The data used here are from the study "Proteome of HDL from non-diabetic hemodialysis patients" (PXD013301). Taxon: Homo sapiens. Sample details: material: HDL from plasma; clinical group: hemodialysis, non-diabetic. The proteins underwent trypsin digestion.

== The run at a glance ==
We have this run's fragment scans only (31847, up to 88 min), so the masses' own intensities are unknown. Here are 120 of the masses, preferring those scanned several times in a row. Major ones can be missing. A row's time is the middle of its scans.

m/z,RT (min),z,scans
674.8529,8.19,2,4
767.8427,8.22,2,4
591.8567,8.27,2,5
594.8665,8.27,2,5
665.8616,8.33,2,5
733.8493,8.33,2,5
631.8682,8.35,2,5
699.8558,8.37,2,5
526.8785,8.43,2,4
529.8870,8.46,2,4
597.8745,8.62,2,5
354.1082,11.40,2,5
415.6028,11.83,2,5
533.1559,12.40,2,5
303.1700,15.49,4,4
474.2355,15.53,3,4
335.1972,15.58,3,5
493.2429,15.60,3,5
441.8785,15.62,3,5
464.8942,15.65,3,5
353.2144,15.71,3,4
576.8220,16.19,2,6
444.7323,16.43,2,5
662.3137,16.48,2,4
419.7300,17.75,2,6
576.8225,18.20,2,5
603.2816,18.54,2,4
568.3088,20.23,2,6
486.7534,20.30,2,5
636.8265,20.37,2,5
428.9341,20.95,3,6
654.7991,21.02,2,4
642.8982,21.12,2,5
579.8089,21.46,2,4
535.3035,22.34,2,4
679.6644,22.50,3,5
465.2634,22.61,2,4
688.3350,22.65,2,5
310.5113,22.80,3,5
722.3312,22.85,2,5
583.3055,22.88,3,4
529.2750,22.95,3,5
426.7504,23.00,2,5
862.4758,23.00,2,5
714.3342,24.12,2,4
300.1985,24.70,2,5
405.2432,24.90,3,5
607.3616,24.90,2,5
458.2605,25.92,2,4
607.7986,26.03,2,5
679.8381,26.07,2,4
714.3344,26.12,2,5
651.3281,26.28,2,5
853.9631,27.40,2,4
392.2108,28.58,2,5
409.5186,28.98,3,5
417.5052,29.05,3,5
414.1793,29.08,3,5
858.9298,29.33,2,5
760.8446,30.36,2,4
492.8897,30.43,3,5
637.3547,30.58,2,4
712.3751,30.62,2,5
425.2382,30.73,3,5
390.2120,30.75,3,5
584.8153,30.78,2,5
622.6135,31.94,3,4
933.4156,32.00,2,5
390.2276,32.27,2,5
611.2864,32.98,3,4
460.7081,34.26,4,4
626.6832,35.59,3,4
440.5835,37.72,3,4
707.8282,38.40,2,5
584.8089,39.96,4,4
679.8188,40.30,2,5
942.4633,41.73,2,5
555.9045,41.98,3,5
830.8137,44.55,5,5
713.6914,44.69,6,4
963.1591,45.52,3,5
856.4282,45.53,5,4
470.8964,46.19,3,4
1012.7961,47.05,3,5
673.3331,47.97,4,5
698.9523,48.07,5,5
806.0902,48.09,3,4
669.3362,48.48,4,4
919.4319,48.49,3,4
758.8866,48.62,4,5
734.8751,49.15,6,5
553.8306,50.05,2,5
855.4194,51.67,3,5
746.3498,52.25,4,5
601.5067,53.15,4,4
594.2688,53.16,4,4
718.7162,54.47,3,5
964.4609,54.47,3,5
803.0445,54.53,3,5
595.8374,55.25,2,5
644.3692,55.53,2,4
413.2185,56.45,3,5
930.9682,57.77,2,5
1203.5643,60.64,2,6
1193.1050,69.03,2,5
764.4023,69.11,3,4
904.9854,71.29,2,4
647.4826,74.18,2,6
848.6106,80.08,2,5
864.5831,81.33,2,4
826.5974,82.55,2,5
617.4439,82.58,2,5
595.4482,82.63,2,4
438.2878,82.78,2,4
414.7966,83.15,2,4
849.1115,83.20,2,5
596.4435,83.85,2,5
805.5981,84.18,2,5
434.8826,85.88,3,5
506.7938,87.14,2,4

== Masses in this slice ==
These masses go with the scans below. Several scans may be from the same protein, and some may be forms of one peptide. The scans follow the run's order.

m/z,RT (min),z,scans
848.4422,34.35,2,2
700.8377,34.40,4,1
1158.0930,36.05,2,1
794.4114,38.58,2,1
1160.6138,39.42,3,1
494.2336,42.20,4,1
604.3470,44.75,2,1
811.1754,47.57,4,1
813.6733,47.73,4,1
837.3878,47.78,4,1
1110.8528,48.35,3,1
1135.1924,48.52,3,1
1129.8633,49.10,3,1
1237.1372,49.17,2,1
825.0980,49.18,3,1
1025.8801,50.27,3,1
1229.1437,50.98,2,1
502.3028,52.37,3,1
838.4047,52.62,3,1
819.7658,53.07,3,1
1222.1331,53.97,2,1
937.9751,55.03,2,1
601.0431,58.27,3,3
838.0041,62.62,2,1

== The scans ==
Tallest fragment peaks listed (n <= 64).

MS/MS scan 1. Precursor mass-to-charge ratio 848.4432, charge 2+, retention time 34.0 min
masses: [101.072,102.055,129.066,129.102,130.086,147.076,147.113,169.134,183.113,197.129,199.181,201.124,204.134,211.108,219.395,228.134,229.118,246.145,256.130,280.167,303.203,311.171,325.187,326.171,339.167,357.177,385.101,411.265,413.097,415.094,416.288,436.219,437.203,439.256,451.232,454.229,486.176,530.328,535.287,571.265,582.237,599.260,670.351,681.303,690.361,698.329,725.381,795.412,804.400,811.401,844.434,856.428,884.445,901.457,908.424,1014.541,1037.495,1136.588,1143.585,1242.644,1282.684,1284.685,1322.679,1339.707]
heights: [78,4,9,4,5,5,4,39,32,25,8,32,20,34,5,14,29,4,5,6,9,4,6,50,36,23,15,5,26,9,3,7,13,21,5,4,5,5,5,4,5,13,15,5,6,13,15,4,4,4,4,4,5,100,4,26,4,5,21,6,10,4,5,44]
Likeliest peptide: no confident match

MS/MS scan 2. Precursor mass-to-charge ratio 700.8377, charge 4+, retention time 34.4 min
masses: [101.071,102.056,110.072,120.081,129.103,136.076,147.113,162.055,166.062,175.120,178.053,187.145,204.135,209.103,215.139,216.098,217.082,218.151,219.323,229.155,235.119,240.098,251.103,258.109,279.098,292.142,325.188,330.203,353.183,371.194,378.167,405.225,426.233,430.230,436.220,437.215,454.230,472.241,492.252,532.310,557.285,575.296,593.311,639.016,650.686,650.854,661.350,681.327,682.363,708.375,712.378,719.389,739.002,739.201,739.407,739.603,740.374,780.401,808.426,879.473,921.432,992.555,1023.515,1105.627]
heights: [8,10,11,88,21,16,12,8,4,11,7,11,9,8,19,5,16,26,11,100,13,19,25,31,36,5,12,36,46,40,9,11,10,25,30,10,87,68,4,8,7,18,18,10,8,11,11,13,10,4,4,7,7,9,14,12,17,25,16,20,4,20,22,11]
Likeliest peptide: PHGISTFTDEDNAM(+15.99)YLLVVNHPDAK, 99%
Peak labels:
immonium F: 120.081
y2: 218.151
y7: 780.401
y4: 430.230
y1-H2O: 129.103
y9: 992.555
y8: 879.473
b6-H2O: 575.296
b6: 593.311
b7: 740.374
immonium Y: 136.076
b2: 235.119
y6: 681.327
y1: 147.113
b4: 405.225
immonium H: 110.072
immonium E: 102.056
b3: 292.142
y12^2: 708.375
a7: 712.378
b5: 492.252

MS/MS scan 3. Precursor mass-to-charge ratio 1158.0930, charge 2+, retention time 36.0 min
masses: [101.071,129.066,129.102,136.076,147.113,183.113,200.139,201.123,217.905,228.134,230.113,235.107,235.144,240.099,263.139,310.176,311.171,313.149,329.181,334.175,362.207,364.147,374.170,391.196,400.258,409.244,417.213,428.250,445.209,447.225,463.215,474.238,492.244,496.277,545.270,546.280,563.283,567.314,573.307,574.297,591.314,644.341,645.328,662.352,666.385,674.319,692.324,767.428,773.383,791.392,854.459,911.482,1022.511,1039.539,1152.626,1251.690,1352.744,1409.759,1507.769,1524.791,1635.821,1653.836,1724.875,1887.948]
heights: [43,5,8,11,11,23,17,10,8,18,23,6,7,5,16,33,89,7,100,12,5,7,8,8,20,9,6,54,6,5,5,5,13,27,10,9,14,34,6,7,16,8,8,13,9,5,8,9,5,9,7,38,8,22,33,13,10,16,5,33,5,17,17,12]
Likeliest peptide: VTQVYAEN(+0.98)GTVLQGSTVASVYK, 99%
Peak labels:
b3: 329.181
b3-H2O: 311.171
b4: 428.250
immonium Q: 101.071
y9: 911.482
y5: 567.314
y11: 1152.626
y2: 310.176
y15: 1524.791
y4: 496.277
internal TQ: 230.113
b2-H2O: 183.113
y10: 1039.539
a4: 400.258
internal QV: 228.134
y17: 1724.875
internal QV-CO: 200.139
y16: 1653.836
internal VY: 263.139
y14: 1409.759
b5: 591.314
y12: 1251.690
internal TQVY: 492.244
b6: 662.352
y18: 1887.948
internal VYA: 334.175
y1: 147.113
immonium Y: 136.076
b2: 201.123
y13: 1352.744
b7: 791.392
y7: 767.428
y6: 666.385
y3: 409.244
y10-NH3: 1022.511
b6-H2O: 644.341
b6-NH3: 645.328
internal QVY: 391.196
y1-H2O: 129.102
y8: 854.459
internal VY-CO: 235.144
internal YAE: 364.147
internal YA: 235.107
b5-H2O: 573.307
y15-NH3: 1507.769
b7-H2O: 773.383
y16-H2O: 1635.821

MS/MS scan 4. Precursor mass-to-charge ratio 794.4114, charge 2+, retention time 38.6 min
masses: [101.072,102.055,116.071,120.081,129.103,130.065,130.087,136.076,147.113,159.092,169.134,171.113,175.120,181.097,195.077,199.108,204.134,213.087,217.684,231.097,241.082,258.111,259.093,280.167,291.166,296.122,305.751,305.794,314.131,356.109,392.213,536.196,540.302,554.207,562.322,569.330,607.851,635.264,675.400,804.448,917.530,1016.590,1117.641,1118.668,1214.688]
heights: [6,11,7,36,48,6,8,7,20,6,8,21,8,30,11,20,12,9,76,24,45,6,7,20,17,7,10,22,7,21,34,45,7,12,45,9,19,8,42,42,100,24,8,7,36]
Likeliest peptide: EEDPTVLELGITGSK, 99%
Peak labels:
y9: 917.530
y1-H2O: 129.103
b2-H2O: 241.082
y6: 562.322
y8: 804.448
y7: 675.400
y12: 1214.688
y4: 392.213
internal PT-H2O: 181.097
y10: 1016.590
a2: 231.097
internal LG: 171.113
b3-H2O: 356.109
internal PT: 199.108
y1: 147.113
y12^2: 607.851
y3: 291.166
b5-H2O: 554.207
a1: 102.055
internal DP: 213.087
y1-NH3: 130.087
y11: 1117.641
internal DPT-H2O: 296.122
internal PTVLE: 540.302
internal DPT: 314.131
b2: 259.093

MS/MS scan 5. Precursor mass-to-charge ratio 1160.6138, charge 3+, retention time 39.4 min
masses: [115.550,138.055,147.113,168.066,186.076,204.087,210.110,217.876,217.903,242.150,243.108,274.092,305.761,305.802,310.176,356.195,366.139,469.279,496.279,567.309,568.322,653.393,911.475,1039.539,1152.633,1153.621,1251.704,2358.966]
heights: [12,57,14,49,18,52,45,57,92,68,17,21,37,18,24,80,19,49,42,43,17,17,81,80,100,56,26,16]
Against scan 3, the neutral mass is about 1164.65 Da heavier. The peaks in common include scan 3's y1, y2, y4, y5, y9, y10, y11 and y12.
Likeliest peptide: IQNILTEEPKVTQVYAENGTVLQGSTVASVYK, 90%
Peak labels:
y11: 1152.633
y9: 911.475
b3: 356.195
y10: 1039.539
b2: 242.150
b4: 469.279
y5: 567.309
y4: 496.279
y12: 1251.704
y2: 310.176
internal QN: 243.108
y1: 147.113

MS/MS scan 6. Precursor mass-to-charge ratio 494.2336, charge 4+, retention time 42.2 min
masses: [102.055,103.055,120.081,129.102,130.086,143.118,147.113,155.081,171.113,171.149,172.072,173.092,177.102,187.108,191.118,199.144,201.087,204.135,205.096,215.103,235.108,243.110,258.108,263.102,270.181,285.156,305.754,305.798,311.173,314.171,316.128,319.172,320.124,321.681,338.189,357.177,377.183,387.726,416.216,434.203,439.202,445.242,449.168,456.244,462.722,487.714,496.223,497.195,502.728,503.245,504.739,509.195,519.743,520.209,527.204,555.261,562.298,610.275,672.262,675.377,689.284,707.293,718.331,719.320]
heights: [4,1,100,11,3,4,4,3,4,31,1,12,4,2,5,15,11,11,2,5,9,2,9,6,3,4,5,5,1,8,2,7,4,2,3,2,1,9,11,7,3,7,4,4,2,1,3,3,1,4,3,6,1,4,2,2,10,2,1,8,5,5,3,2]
Likeliest peptide: VVAEGFDFANGINISPDGK plus an aluminium ion in place of three protons (+23.958 Da), site not determined, 90%
Peak labels:
immonium F: 120.081
a2: 171.149
b2: 199.144
internal AE-CO: 173.092
internal AE: 201.087
y2: 204.135
y1-H2O: 129.102
internal AEG: 258.108
internal FD-CO: 235.108
internal FD: 263.102
y5-H2O: 509.195
b5: 456.244
internal GF-CO: 177.102
internal VA-CO: 143.118
immonium E: 102.055
internal VA: 171.113
internal NGI: 285.156
internal GFD: 320.124
internal EGFD: 449.168
y1: 147.113
b3: 270.181
y1-NH3: 130.086
internal GF: 205.096
y9^2: 462.722
internal VAEG: 357.177
y2-NH3: 187.108
internal ANG: 243.110
y5: 527.204
y11^2: 555.261
internal NG: 172.072
y10^2: 519.743

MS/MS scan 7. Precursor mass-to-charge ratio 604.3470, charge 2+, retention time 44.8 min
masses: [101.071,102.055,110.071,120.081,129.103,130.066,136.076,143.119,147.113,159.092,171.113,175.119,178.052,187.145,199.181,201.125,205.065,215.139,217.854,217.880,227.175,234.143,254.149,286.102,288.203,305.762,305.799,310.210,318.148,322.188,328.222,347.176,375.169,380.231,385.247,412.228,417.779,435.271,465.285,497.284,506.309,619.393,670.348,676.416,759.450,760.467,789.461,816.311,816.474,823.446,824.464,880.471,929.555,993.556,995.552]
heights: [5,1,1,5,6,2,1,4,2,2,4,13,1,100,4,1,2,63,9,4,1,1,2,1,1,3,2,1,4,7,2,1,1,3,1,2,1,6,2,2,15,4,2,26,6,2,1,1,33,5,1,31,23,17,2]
Likeliest peptide: TLLGM(+15.99)GLALFR, 99%
Peak labels:
a2: 187.145
b2: 215.139
y8-CH4SO: 816.474
y8: 880.471
y6: 676.416
y9-CH4SO: 929.555
y9: 993.556
y4: 506.309
y1: 175.119
y2: 322.188
y3: 435.271
y7-CH4SO: 759.450
y7: 823.446
immonium F: 120.081
internal LGM(+15.99): 318.148
internal LL-CO: 199.181
internal LG: 171.113
y5: 619.393
internal LG-CO: 143.119
y7-CH4SO^2: 380.231
b3: 328.222
y7^2: 412.228
internal GM(+15.99): 205.065
y9^2: 497.284
y9-CH4SO^2: 465.285
internal LGM(+15.99)G: 375.169
internal LL: 227.175
b4: 385.247
b3-H2O: 310.210

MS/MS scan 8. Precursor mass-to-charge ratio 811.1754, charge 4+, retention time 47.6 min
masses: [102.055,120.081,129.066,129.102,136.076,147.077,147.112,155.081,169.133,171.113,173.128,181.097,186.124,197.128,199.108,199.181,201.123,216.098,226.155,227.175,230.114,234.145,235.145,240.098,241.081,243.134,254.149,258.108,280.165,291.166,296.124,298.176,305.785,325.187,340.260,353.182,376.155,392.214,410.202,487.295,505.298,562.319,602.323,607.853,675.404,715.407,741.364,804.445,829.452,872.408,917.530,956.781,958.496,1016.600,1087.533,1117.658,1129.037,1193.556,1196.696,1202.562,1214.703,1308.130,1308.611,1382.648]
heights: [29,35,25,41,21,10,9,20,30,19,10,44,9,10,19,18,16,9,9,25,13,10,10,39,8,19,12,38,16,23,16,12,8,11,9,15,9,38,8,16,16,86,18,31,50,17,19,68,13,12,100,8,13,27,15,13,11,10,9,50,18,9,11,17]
Compared with scan 4, the neutral mass is about 1653.86 Da heavier. The peaks in common include scan 4's y4, y6, y7, y8, y9, y10, y12 and y12^2.
Likeliest peptide: FNPNSPGKILLMDLNEEDPTVLELGITGSK, 90%
Peak labels:
y9: 917.530
y6: 562.319
y8: 804.445
y7: 675.404
internal PT-H2O: 181.097
y1-H2O: 129.102
y4: 392.214
immonium F: 120.081
y12^2: 607.853
immonium E: 102.055
y10: 1016.600
internal IL: 227.175
y3: 291.166
internal PG: 155.081
internal LE: 243.134
internal PT: 199.108
internal LG: 171.113
internal IL-CO: 199.181
y12: 1214.703
internal PTV-H2O: 280.165
internal TV: 201.123
y5: 505.298
internal PTV: 298.176
internal TV-CO: 173.128
y2: 234.145
y1: 147.112
internal GK: 186.124
y12-H2O: 1196.696
internal ILL: 340.260

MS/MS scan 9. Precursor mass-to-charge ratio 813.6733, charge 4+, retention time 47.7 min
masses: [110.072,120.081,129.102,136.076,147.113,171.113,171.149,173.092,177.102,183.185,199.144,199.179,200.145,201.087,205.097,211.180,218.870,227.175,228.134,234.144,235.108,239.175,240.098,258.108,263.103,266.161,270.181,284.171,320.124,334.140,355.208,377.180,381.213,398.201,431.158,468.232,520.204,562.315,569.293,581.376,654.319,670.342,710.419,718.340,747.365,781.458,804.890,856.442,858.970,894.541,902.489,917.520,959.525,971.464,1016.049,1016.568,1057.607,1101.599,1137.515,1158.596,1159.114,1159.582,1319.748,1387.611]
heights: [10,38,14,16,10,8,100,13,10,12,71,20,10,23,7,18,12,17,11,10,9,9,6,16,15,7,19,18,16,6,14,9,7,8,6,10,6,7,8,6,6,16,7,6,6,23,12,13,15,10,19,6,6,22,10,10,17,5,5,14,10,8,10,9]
Compared with scan 6, the neutral mass is about 1277.76 Da heavier. Shared peaks include scan 6's b2, b3 and y1.
Likeliest peptide: VVAEGFDFAN(+0.98)GINISPDGKYVYIAELLAHK, 80%; or VVAEGFDFANGIN(+0.98)ISPDGKYVYIAELLAHK, 5%; or VVAEGFDFANGINISPDGKYVYIAELLAHK as its M+1 isotope, 5%
Peak labels for the leading candidate:
a2: 171.149
b2: 199.144
immonium F: 120.081
internal AE: 201.087
y7: 781.458
internal LL-CO: 199.179
y16^2: 902.489
b3: 270.181
y2: 284.171
y9: 1057.607
internal LL: 227.175
internal AEG: 258.108
internal GFD: 320.124
immonium Y: 136.076
internal FD: 263.103
y15^2: 858.970
y1-H2O: 129.102
y3: 355.208
internal AE-CO: 173.092
internal IN: 228.134
y11: 1319.748
y18^2: 1016.049
immonium H: 110.072
y8: 894.541
internal GF-CO: 177.102
y1: 147.113
internal FD-CO: 235.108
internal VA: 171.113
internal PDGK: 398.201
y2-H2O: 266.161
y6: 710.419
internal GF: 205.097
b4-H2O: 381.213
b7: 718.340
internal AEG-H2O: 240.098
y5: 581.376
internal EGF: 334.140

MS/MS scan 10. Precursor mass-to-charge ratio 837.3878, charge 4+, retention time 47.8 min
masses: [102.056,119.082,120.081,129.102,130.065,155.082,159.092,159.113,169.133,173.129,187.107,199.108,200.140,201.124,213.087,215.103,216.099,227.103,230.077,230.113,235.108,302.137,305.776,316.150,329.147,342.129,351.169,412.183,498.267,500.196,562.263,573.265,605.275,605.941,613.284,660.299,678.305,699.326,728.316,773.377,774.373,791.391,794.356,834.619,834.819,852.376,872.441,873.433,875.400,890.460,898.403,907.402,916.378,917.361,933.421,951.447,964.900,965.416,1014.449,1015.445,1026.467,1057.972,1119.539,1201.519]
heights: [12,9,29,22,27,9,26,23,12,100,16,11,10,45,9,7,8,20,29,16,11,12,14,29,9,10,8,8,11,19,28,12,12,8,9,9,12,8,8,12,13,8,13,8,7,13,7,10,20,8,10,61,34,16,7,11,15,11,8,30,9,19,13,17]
Likeliest peptide: SLDFNTLVDNISVDPETGDLWVGC(+57.02)HPNGM(+15.99)K, 99%
Peak labels:
a2: 173.129
y16^2: 907.402
b2: 201.124
y8: 916.378
y9: 1015.445
internal DN: 230.077
b3: 316.150
immonium F: 120.081
y5: 562.263
immonium W: 159.092
internal SV-CO: 159.113
y1-H2O: 129.102
y16-CH4SO^2: 875.400
internal PE: 227.103
y19^2: 1057.972
internal PETGD: 500.196
y10: 1201.519
internal SV: 187.107
y8-CH4SO: 852.376
b7-NH3: 774.373
y14^2: 794.356
b10: 1119.539
y16^3: 605.275
internal SVD: 302.137
b7-H2O: 773.377
immonium E: 102.056
b6: 678.305
y9-CH4SO: 951.447
y5-CH4SO: 498.267
internal PE-CO: 199.108
internal DPE: 342.129
y16-H2O^2: 898.403
b8-NH3: 873.433
b6-H2O: 660.299
internal VDN: 329.147
internal DP: 213.087
internal PETGDL: 613.284
y6: 699.326
y18^2: 1014.449
internal NT: 216.099
y3: 351.169
b7: 791.391
b8: 890.460
b8-H2O: 872.441
internal VD: 215.103

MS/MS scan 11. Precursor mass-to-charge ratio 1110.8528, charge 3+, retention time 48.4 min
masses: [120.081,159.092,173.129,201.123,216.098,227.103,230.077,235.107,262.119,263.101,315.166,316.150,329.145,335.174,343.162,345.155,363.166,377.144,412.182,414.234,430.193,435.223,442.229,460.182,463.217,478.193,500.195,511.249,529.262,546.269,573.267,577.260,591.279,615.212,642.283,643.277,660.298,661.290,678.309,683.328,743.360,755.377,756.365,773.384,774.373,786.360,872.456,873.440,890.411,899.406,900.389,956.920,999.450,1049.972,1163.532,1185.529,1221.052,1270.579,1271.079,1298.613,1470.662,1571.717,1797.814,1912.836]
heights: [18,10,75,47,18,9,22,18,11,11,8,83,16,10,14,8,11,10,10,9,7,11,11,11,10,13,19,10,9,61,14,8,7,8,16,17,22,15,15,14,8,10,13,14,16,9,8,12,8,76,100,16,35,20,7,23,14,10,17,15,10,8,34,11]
Compared with scan 10, this peptide measures about 15.99 Da lighter. Recurring here: scan 10's b2, b3 and b6. Moved by the same mass: that scan's y3 to 335.174, y5 to 546.269, y6 to 683.328, y8 to 900.389, y9 to 999.450.
Likeliest peptide: SLDFNTLVDNISVDPETGDLWVGC(+57.02)HPNGMK, 99%
Peak labels:
y8: 900.389
b3: 316.150
y16^2: 899.406
a2: 173.129
y5: 546.269
b2: 201.123
y9: 999.450
y16: 1797.814
y10: 1185.529
internal DN: 230.077
b6-H2O: 660.298
y19^2: 1049.972
internal PETGD: 500.195
internal NT: 216.098
immonium F: 120.081
internal DF-CO: 235.107
y23^2+i: 1271.079
internal VDN: 329.145
y17^2: 956.920
b7-NH3: 774.373
b6: 678.309
b6-NH3: 661.290
y11: 1298.613
internal DNI: 343.162
y6: 683.328
y22^2: 1221.052
b7-H2O: 773.384
internal DFNT: 478.193
b8-NH3: 873.440
internal LVDN: 442.229
internal DF: 263.101
internal FN: 262.119
internal FNT: 363.166
y17: 1912.836
a4: 435.223
internal DFN: 377.144
immonium W: 159.092
y13: 1470.662
y3: 335.174
y23^2: 1270.579
b4: 463.217
internal PE: 227.103
y14^2: 786.360
internal NISV: 414.234
internal FNT-H2O: 345.155
b5: 577.260
y16-H2O^2: 890.411
y14: 1571.717
b8-H2O: 872.456
internal NIS: 315.166
y21^2: 1163.532
internal DNIS: 430.193

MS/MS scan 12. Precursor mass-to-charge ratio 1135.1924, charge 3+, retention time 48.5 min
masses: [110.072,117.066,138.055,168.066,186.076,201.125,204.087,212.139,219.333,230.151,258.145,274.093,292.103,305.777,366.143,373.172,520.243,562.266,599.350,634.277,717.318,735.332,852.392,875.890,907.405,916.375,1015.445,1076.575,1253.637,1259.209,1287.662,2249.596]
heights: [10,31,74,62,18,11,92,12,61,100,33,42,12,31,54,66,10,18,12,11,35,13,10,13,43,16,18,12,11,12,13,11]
Likeliest peptide: (+57.02)-SLDFNTLVDNISVDPETGDLWVGC(+57.02)HPNGM(+15.99)K, 35%; or something else, 65%
Peak labels:
a2: 230.151
b3: 373.172
y16^2: 907.405
b6-H2O: 717.318
b2: 258.145
a1: 117.066
y5: 562.266
y9: 1015.445
y8: 916.375
b6: 735.332
internal IS: 201.125
b5: 634.277
b4: 520.243
immonium H: 110.072

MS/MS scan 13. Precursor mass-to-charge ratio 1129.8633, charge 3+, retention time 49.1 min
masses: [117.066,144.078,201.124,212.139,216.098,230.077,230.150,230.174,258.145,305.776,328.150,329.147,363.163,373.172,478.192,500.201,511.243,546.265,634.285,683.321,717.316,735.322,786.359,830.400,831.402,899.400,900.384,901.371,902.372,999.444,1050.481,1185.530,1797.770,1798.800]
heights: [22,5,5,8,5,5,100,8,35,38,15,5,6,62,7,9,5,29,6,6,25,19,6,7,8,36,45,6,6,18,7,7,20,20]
Likeliest peptide: (+57.02)-SLDFNTLVDNISVDPETGDLWVGC(+57.02)HPNGMK, 35%; or something else, 65%
Peak labels:
a2: 230.150
b3: 373.172
y8: 900.384
y16^2: 899.400
b2: 258.145
y5: 546.265
b6-H2O: 717.316
a1: 117.066
y16: 1797.770
b6: 735.322
y9: 999.444
internal PET: 328.150
internal PETGD: 500.201
b7-NH3: 831.402
internal DFNT: 478.192
b7-H2O: 830.400
y10: 1185.530
internal FNT: 363.163
b5: 634.285
y14^2: 786.359
y6: 683.321
internal DN: 230.077
internal VDN: 329.147
internal NT: 216.098
internal IS: 201.124

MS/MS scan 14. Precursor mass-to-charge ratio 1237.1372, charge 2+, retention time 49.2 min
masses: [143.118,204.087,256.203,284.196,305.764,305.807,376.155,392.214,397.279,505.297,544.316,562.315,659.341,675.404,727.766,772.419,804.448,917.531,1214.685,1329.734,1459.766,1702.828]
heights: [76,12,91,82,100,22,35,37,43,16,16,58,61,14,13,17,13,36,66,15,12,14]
Relative to scan 8, this peptide measures about 768.41 Da lighter. Shared peaks include that scan's y4, y5, y6, y7, y8, y9 and y12.
Likeliest peptide: (+57.02)-ILLM(+15.99)DLNEEDPTVLELGITGSK, 75%; or something else, 25%
Peak labels:
a2: 256.203
b2: 284.196
a1: 143.118
y12: 1214.685
b5: 659.341
y6: 562.315
b3: 397.279
y4: 392.214
y9: 917.531
internal LM(+15.99)D: 376.155
b6: 772.419
y5: 505.297
b4: 544.316
y13: 1329.734
y7: 675.404
y8: 804.448

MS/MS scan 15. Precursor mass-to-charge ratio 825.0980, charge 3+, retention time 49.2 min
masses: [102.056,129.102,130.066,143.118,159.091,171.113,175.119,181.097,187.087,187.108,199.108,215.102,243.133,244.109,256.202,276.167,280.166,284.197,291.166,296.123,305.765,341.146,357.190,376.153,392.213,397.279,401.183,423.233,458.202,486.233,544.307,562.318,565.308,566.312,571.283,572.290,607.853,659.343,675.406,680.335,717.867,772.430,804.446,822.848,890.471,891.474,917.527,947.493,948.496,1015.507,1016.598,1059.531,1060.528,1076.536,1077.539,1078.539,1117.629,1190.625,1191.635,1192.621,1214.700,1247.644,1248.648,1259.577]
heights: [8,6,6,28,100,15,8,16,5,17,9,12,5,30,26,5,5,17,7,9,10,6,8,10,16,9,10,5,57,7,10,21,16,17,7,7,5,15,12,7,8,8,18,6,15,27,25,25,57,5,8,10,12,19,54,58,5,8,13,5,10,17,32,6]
Relative to scan 8, this peptide measures about 768.40 Da lighter. Recurring here: scan 8's y4, y6, y7, y8, y9, y10, y12 and y12^2.
Likeliest peptide: (+57.02)-ILLM(+15.99)DLNEEDPTVLELGITGSK, 85%; or something else, 15%
Peak labels:
a1: 143.118
a2: 256.202
y9: 917.527
y6: 562.318
y8: 804.446
b2: 284.197
y4: 392.213
b1: 171.113
b5: 659.343
y7: 675.406
y12: 1214.700
internal LM(+15.99)D: 376.153
b3: 397.279
b6: 772.430
immonium E: 102.056
y10: 1016.598
y3: 291.166
y1-H2O: 129.102
b10: 1259.577
b8: 1015.507
y12^2: 607.853

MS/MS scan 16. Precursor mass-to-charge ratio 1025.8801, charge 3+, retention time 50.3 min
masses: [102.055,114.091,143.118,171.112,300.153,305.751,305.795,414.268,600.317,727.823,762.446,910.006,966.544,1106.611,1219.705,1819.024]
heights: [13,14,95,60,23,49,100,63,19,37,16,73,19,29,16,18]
Likeliest peptide: GIETGSEDLEILPNGLAFISSGLK(+57.02)YPGIK, 40%; or something else, 60%
Peak labels:
a2: 143.118
y17^2: 910.006
y4: 414.268
b2: 171.112
y10: 1106.611
b3: 300.153
y18^2: 966.544
y17: 1819.024
y11: 1219.705
y6: 762.446
immonium E: 102.055

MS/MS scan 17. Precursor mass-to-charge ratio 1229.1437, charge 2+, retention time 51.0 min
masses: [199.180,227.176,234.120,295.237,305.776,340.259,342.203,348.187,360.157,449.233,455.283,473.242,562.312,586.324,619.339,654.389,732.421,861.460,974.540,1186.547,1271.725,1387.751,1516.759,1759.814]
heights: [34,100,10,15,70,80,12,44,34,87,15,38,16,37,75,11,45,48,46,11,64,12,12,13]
Likeliest peptide: unidentified

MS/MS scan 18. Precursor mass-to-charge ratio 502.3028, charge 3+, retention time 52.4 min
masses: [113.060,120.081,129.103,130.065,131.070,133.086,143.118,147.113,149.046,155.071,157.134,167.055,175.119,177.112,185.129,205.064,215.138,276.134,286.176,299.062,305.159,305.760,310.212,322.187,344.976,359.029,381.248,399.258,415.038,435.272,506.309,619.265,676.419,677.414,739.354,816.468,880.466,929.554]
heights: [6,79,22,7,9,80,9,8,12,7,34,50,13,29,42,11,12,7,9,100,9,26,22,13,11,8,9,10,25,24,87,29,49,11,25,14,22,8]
Compared with scan 7, the neutral mass is about 297.21 Da heavier. Recurring here: that scan's y1, y2, y3, y4, y6 and y8.
Likeliest peptide: IALTLLGM(+15.99)GLALFR, 99%
Peak labels:
y4: 506.309
immonium F: 120.081
y6: 676.419
b2: 185.129
a2: 157.134
y3: 435.272
y8: 880.466
y8-CH4SO: 816.468
y1: 175.119
y2: 322.187
internal LT: 215.138
internal GM(+15.99): 205.064
b4: 399.258
b4-H2O: 381.248
internal ALT: 286.176
y2-NH3: 305.159
y9-CH4SO: 929.554

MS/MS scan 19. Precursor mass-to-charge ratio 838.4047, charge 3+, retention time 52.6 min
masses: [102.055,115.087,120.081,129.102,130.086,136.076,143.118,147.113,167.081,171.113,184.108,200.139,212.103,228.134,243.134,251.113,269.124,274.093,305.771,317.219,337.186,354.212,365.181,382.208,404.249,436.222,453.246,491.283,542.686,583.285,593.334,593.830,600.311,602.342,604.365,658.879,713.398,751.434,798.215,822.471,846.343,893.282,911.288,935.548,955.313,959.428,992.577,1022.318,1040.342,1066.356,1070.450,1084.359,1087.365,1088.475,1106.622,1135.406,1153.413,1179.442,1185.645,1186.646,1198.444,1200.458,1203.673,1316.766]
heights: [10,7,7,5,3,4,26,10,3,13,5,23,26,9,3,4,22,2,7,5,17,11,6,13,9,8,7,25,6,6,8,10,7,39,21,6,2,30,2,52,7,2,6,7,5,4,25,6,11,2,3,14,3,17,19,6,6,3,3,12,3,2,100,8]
Likeliest peptide: GIETGSEDLEILPNGLAFISSGLK with an iron(III) ion in place of three protons (+52.911 Da); the site is not settled, 90%
Peak labels:
y12: 1203.673
y8: 822.471
y12^2: 602.342
y7: 751.434
internal PN: 212.103
a2: 143.118
y10: 992.577
y5: 491.283
internal PNG: 269.124
y6: 604.365
y11: 1106.622
b10: 1084.359
internal LPNG: 382.208
b2: 171.113
y12-NH3: 1186.646
immonium E: 102.055
y1: 147.113
y12-NH3^2: 593.830
y4: 404.249
y12-H2O^2: 593.334
y13: 1316.766
internal PNGLA: 453.246
y9: 935.548
internal PNGLAF: 600.311
immonium F: 120.081
y13^2: 658.879
y3: 317.219
internal PN-CO: 184.108
y1-H2O: 129.102
b9: 955.313
y1-NH3: 130.086
internal LE: 243.134
b11-H2O: 1179.442
b10-H2O: 1066.356

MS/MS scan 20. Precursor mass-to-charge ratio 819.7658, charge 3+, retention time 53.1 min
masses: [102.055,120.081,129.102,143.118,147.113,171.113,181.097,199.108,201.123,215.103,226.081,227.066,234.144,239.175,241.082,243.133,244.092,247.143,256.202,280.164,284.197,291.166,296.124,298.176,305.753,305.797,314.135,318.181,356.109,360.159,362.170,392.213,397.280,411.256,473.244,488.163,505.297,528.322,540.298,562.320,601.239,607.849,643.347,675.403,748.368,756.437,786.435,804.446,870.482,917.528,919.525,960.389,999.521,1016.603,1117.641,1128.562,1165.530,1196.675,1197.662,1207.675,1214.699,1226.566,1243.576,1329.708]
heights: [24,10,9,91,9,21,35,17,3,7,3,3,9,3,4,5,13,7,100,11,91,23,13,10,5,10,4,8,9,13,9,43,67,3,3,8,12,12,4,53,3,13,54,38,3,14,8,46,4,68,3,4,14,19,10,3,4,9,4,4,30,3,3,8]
Relative to scan 15, this peptide measures about 16.00 Da lighter. Recurring here: that scan's y4, y6, y7, y8, y9, y10, y12 and y12^2. Moved by the same mass: scan 15's b5 to 643.347, b6 to 756.437, b8 to 999.521, b10 to 1243.576.
Likeliest peptide: (+57.02)-ILLMDLNEEDPTVLELGITGSK, 90%
Peak labels:
a2: 256.202
a1: 143.118
b2: 284.197
y9: 917.528
b3: 397.280
b5: 643.347
y6: 562.320
y8: 804.446
y4: 392.213
y7: 675.403
internal PT-H2O: 181.097
y12: 1214.699
immonium E: 102.055
y3: 291.166
b1: 171.113
y10: 1016.603
internal PT: 199.108
b6: 756.437
b8: 999.521
internal LMD: 360.159
internal DPT-H2O: 296.124
y12^2: 607.849
internal NE: 244.092
y5: 505.297
b4: 528.322
internal PTV-H2O: 280.164
y11: 1117.641
internal PTV: 298.176
y1: 147.113
y2: 234.144
y1-H2O: 129.102
y12-H2O: 1196.675
y8-H2O: 786.435
internal NEED: 488.163
internal LE: 243.133
b7: 870.482
y12-NH3: 1197.662
internal DPT: 314.135
internal PTVLE: 540.298
internal NE-H2O: 226.081
b10: 1243.576
b10-NH3: 1226.566
b9: 1128.562
internal TV: 201.123
internal LLMD: 473.244

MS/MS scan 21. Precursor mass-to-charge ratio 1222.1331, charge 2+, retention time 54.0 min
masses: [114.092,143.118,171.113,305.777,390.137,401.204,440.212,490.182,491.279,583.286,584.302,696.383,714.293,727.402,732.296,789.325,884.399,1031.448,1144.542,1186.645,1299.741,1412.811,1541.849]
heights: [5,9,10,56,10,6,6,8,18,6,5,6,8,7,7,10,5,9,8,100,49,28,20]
Likeliest peptide: GIETGSEDLEILPN(-17.03)GLAFISSGLK, 35%; or something else, 65%
Peak labels:
y12: 1186.645
y13: 1299.741
y14: 1412.811
y15: 1541.849
y5: 491.279
b8: 789.325
b2: 171.113
b10: 1031.448
a2: 143.118
b11: 1144.542
internal PN(-17.03)GLAF: 583.286
b5-H2O: 440.212
b4: 401.204
b9-H2O: 884.399

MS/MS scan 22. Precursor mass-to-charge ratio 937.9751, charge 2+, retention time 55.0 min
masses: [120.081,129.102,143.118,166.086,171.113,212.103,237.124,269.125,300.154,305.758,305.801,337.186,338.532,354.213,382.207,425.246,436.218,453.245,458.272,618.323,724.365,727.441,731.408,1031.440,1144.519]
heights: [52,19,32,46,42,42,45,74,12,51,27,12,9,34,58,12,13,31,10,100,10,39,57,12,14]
Likeliest peptide: GIETGSEDLEILPNGLAF, 90%
Peak labels:
y6: 618.323
internal PNG: 269.125
internal LPNG: 382.207
y7: 731.408
immonium F: 120.081
y1: 166.086
y2: 237.124
internal PN: 212.103
b2: 171.113
a2: 143.118
internal PNGLA: 453.245
b3: 300.154

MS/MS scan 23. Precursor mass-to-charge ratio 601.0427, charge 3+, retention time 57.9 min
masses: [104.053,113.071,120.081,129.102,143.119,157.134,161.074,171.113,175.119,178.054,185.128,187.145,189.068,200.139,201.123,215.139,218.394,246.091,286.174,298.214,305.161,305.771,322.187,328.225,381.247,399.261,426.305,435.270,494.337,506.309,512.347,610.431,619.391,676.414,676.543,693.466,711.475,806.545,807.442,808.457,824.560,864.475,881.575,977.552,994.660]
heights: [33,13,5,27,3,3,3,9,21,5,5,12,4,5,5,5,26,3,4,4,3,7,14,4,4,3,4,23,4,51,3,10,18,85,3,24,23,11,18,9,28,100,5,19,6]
Against scan 18, the neutral mass is about 296.22 Da heavier. Recurring here: scan 18's y1, y2, y3, y4 and y6.
Likeliest peptide: AKLIALTLLGMGLALFR, 99%
Peak labels:
y8: 864.475
y6: 676.414
y4: 506.309
immonium M: 104.053
b8: 824.560
b7-H2O: 693.466
y3: 435.270
b7: 711.475
y1: 175.119
y9: 977.552
y5: 619.391
y2: 322.187
internal LT-CO: 187.145
b8-H2O: 806.545
b6: 610.431
internal LG: 171.113
b10: 994.660
internal IA: 185.128
immonium F: 120.081
internal LT: 215.139
b2: 200.139
internal GM: 189.068
b4: 426.305
internal LTL: 328.225
internal LIA: 298.214
internal ALT: 286.174
internal LG-CO: 143.119
y2-NH3: 305.161
internal IALT: 399.261
internal IA-CO: 157.134
internal GM-CO: 161.074
internal GMG: 246.091

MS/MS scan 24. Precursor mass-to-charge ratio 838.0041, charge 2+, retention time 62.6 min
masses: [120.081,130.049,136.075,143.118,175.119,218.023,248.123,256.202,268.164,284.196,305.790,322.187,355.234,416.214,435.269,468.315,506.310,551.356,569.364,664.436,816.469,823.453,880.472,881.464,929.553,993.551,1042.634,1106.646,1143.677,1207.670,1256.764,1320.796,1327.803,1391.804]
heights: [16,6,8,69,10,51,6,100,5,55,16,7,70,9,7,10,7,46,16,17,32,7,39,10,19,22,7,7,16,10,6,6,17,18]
Compared with scan 18, the neutral mass is about 170.11 Da heavier. Recurring here: that scan's y1, y2, y3, y4 and y8. Moved by the same mass: that scan's b2 to 355.234 (b3 here), b4 to 569.364 (b5 here).
Likeliest peptide: (+57.02)-LIALTLLGM(+15.99)GLALFR, 75%; or something else, 25%
Peak labels:
a2: 256.202
b3: 355.234
a1: 143.118
b2: 284.196
b5-H2O: 551.356
y8: 880.472
y8-CH4SO: 816.469
y9: 993.551
y9-CH4SO: 929.553
y13: 1391.804
b6-H2O: 664.436
y13-CH4SO: 1327.803
immonium F: 120.081
b5: 569.364
y11: 1207.670
b4: 468.315
y1: 175.119
y7: 823.453
y10-CH4SO: 1042.634
y4: 506.310
y2: 322.187
y10: 1106.646
y3: 435.269
y12-CH4SO: 1256.764

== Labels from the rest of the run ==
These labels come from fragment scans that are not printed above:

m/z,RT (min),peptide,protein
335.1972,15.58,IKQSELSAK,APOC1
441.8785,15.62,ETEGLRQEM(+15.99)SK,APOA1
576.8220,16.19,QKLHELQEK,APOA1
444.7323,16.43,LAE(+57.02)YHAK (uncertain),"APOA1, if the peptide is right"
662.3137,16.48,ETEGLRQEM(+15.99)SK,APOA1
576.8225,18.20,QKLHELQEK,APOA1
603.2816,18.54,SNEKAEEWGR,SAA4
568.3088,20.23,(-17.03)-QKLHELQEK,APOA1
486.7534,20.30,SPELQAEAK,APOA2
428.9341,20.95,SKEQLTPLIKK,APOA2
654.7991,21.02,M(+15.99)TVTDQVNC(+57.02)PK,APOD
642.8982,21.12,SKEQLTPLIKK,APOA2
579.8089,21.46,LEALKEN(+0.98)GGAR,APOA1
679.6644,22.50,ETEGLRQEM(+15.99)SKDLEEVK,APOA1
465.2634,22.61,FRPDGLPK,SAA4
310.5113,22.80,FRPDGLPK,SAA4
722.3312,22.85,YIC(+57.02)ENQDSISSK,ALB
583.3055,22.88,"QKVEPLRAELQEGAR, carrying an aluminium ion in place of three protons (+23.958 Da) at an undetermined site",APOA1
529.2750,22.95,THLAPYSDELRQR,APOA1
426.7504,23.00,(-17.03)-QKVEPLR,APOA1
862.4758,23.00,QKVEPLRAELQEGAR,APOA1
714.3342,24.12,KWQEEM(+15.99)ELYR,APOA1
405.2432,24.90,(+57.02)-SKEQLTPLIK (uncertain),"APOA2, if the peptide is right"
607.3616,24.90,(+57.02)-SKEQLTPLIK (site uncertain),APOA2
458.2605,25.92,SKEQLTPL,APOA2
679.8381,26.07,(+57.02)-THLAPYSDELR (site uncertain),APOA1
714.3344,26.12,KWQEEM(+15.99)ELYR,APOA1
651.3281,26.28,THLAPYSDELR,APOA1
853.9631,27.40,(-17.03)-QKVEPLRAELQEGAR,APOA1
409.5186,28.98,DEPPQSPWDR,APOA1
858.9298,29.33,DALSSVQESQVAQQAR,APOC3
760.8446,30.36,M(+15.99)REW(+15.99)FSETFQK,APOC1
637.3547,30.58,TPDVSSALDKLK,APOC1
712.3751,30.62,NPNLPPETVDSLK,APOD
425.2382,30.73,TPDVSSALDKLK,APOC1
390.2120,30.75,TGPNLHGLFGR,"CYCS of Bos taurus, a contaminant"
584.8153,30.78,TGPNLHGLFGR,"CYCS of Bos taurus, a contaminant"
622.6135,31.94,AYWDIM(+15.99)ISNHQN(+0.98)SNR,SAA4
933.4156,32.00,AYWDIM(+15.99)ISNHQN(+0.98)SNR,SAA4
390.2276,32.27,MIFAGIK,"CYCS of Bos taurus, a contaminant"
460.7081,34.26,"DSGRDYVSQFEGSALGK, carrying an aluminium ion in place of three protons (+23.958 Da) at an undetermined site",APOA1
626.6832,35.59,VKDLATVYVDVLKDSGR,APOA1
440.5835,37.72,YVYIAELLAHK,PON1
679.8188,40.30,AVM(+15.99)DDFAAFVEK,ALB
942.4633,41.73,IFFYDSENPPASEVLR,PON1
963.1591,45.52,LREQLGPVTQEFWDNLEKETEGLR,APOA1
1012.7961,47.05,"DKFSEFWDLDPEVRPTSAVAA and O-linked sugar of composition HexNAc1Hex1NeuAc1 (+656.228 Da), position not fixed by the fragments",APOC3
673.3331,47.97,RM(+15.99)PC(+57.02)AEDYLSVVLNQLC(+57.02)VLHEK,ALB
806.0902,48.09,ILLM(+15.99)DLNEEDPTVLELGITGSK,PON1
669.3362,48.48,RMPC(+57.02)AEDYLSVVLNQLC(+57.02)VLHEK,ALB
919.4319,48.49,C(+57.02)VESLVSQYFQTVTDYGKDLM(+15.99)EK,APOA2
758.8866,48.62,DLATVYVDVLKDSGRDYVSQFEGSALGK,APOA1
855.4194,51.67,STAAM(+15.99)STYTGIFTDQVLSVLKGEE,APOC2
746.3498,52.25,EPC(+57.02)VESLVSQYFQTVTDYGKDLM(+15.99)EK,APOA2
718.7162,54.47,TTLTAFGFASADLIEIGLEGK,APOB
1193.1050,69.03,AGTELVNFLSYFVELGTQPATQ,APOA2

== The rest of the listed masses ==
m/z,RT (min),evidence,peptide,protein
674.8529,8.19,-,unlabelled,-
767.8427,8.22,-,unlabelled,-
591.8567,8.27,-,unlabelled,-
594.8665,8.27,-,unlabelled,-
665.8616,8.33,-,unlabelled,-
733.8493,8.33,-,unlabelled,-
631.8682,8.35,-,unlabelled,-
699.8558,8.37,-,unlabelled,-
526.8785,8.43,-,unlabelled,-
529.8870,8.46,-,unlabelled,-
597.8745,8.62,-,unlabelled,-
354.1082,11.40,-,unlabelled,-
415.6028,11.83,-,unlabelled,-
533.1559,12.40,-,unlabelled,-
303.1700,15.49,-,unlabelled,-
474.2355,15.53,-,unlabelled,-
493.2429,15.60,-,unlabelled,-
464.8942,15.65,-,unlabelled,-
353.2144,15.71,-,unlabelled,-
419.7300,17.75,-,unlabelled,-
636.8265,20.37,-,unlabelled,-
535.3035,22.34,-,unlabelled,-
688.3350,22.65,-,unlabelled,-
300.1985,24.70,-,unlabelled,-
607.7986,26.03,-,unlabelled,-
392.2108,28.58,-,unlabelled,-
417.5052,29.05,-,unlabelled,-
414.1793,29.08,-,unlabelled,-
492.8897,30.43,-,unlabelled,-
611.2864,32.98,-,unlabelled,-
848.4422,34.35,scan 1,unlabelled,-
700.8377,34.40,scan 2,PHGISTFTDEDNAM(+15.99)YLLVVNHPDAK,PON1
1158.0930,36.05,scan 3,VTQVYAEN(+0.98)GTVLQGSTVASVYK,PON1
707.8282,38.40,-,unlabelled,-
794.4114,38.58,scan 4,EEDPTVLELGITGSK,PON1
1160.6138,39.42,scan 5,IQNILTEEPKVTQVYAENGTVLQGSTVASVYK,PON1
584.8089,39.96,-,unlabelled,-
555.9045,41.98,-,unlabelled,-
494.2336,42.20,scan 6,"VVAEGFDFANGINISPDGK and an aluminium ion in place of three protons (+23.958 Da), position not fixed by the fragments",PON1
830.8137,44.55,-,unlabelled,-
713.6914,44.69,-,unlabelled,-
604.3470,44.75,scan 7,TLLGM(+15.99)GLALFR,PON1
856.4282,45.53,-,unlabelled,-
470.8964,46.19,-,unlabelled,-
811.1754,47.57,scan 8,FNPNSPGKILLMDLNEEDPTVLELGITGSK,PON1
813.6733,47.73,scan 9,VVAEGFDFAN(+0.98)GINISPDGKYVYIAELLAHK (modification uncertain),PON1
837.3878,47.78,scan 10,SLDFNTLVDNISVDPETGDLWVGC(+57.02)HPNGM(+15.99)K,PON1
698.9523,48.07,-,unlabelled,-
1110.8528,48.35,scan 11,SLDFNTLVDNISVDPETGDLWVGC(+57.02)HPNGMK,PON1
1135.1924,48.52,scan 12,(+57.02)-SLDFNTLVDNISVDPETGDLWVGC(+57.02)HPNGM(+15.99)K (only a guess),"PON1, if the peptide is right"
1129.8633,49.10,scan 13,(+57.02)-SLDFNTLVDNISVDPETGDLWVGC(+57.02)HPNGMK (only a guess),"PON1, if the peptide is right"
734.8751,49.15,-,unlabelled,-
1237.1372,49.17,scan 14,(+57.02)-ILLM(+15.99)DLNEEDPTVLELGITGSK (uncertain),"PON1, if the peptide is right"
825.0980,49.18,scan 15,(+57.02)-ILLM(+15.99)DLNEEDPTVLELGITGSK,PON1
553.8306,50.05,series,"likely an ethoxylated polymer, in a series 44.026 Da apart in neutral mass",-
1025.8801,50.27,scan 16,GIETGSEDLEILPNGLAFISSGLK(+57.02)YPGIK (only a guess),"PON1, if the peptide is right"
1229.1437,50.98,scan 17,unlabelled,-
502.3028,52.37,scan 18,IALTLLGM(+15.99)GLALFR,PON1
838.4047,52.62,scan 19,GIETGSEDLEILPNGLAFISSGLK with an iron(III) ion in place of three protons (+52.911 Da) (unlocalised),PON1
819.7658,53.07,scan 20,(+57.02)-ILLMDLNEEDPTVLELGITGSK,PON1
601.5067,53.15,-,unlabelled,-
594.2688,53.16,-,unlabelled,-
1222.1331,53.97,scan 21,GIETGSEDLEILPN(-17.03)GLAFISSGLK (only a guess),"PON1, if the peptide is right"
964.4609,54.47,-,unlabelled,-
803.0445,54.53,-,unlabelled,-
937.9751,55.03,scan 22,GIETGSEDLEILPNGLAF,PON1
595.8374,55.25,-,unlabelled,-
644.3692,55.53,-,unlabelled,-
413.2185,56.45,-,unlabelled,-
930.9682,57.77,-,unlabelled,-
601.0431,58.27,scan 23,AKLIALTLLGMGLALFR,PON1
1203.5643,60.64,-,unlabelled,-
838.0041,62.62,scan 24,(+57.02)-LIALTLLGM(+15.99)GLALFR (uncertain),"PON1, if the peptide is right"
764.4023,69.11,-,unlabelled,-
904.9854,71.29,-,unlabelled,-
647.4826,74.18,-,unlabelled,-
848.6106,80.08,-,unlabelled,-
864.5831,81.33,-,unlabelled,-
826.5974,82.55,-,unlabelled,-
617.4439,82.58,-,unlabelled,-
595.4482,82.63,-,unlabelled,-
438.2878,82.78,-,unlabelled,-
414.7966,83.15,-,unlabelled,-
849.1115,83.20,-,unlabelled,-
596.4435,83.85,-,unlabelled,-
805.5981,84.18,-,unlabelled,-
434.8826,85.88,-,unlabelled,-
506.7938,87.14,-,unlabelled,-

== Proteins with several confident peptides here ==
- Scans 2, 3, 4, 5, 6, 7, 8, 9, 10, 11, 15, 18, 19, 20, 22 and 23: 14 peptides of Serum paraoxonase/arylesterase 1 (PON1, P27169). These scans cover residues 2-18, 47-70, 77-106, 114-138, 215-244, 261-290 and 307-338 of its 355 residues. Scans 12, 13, 14, 16, 21 and 24 may belong here too.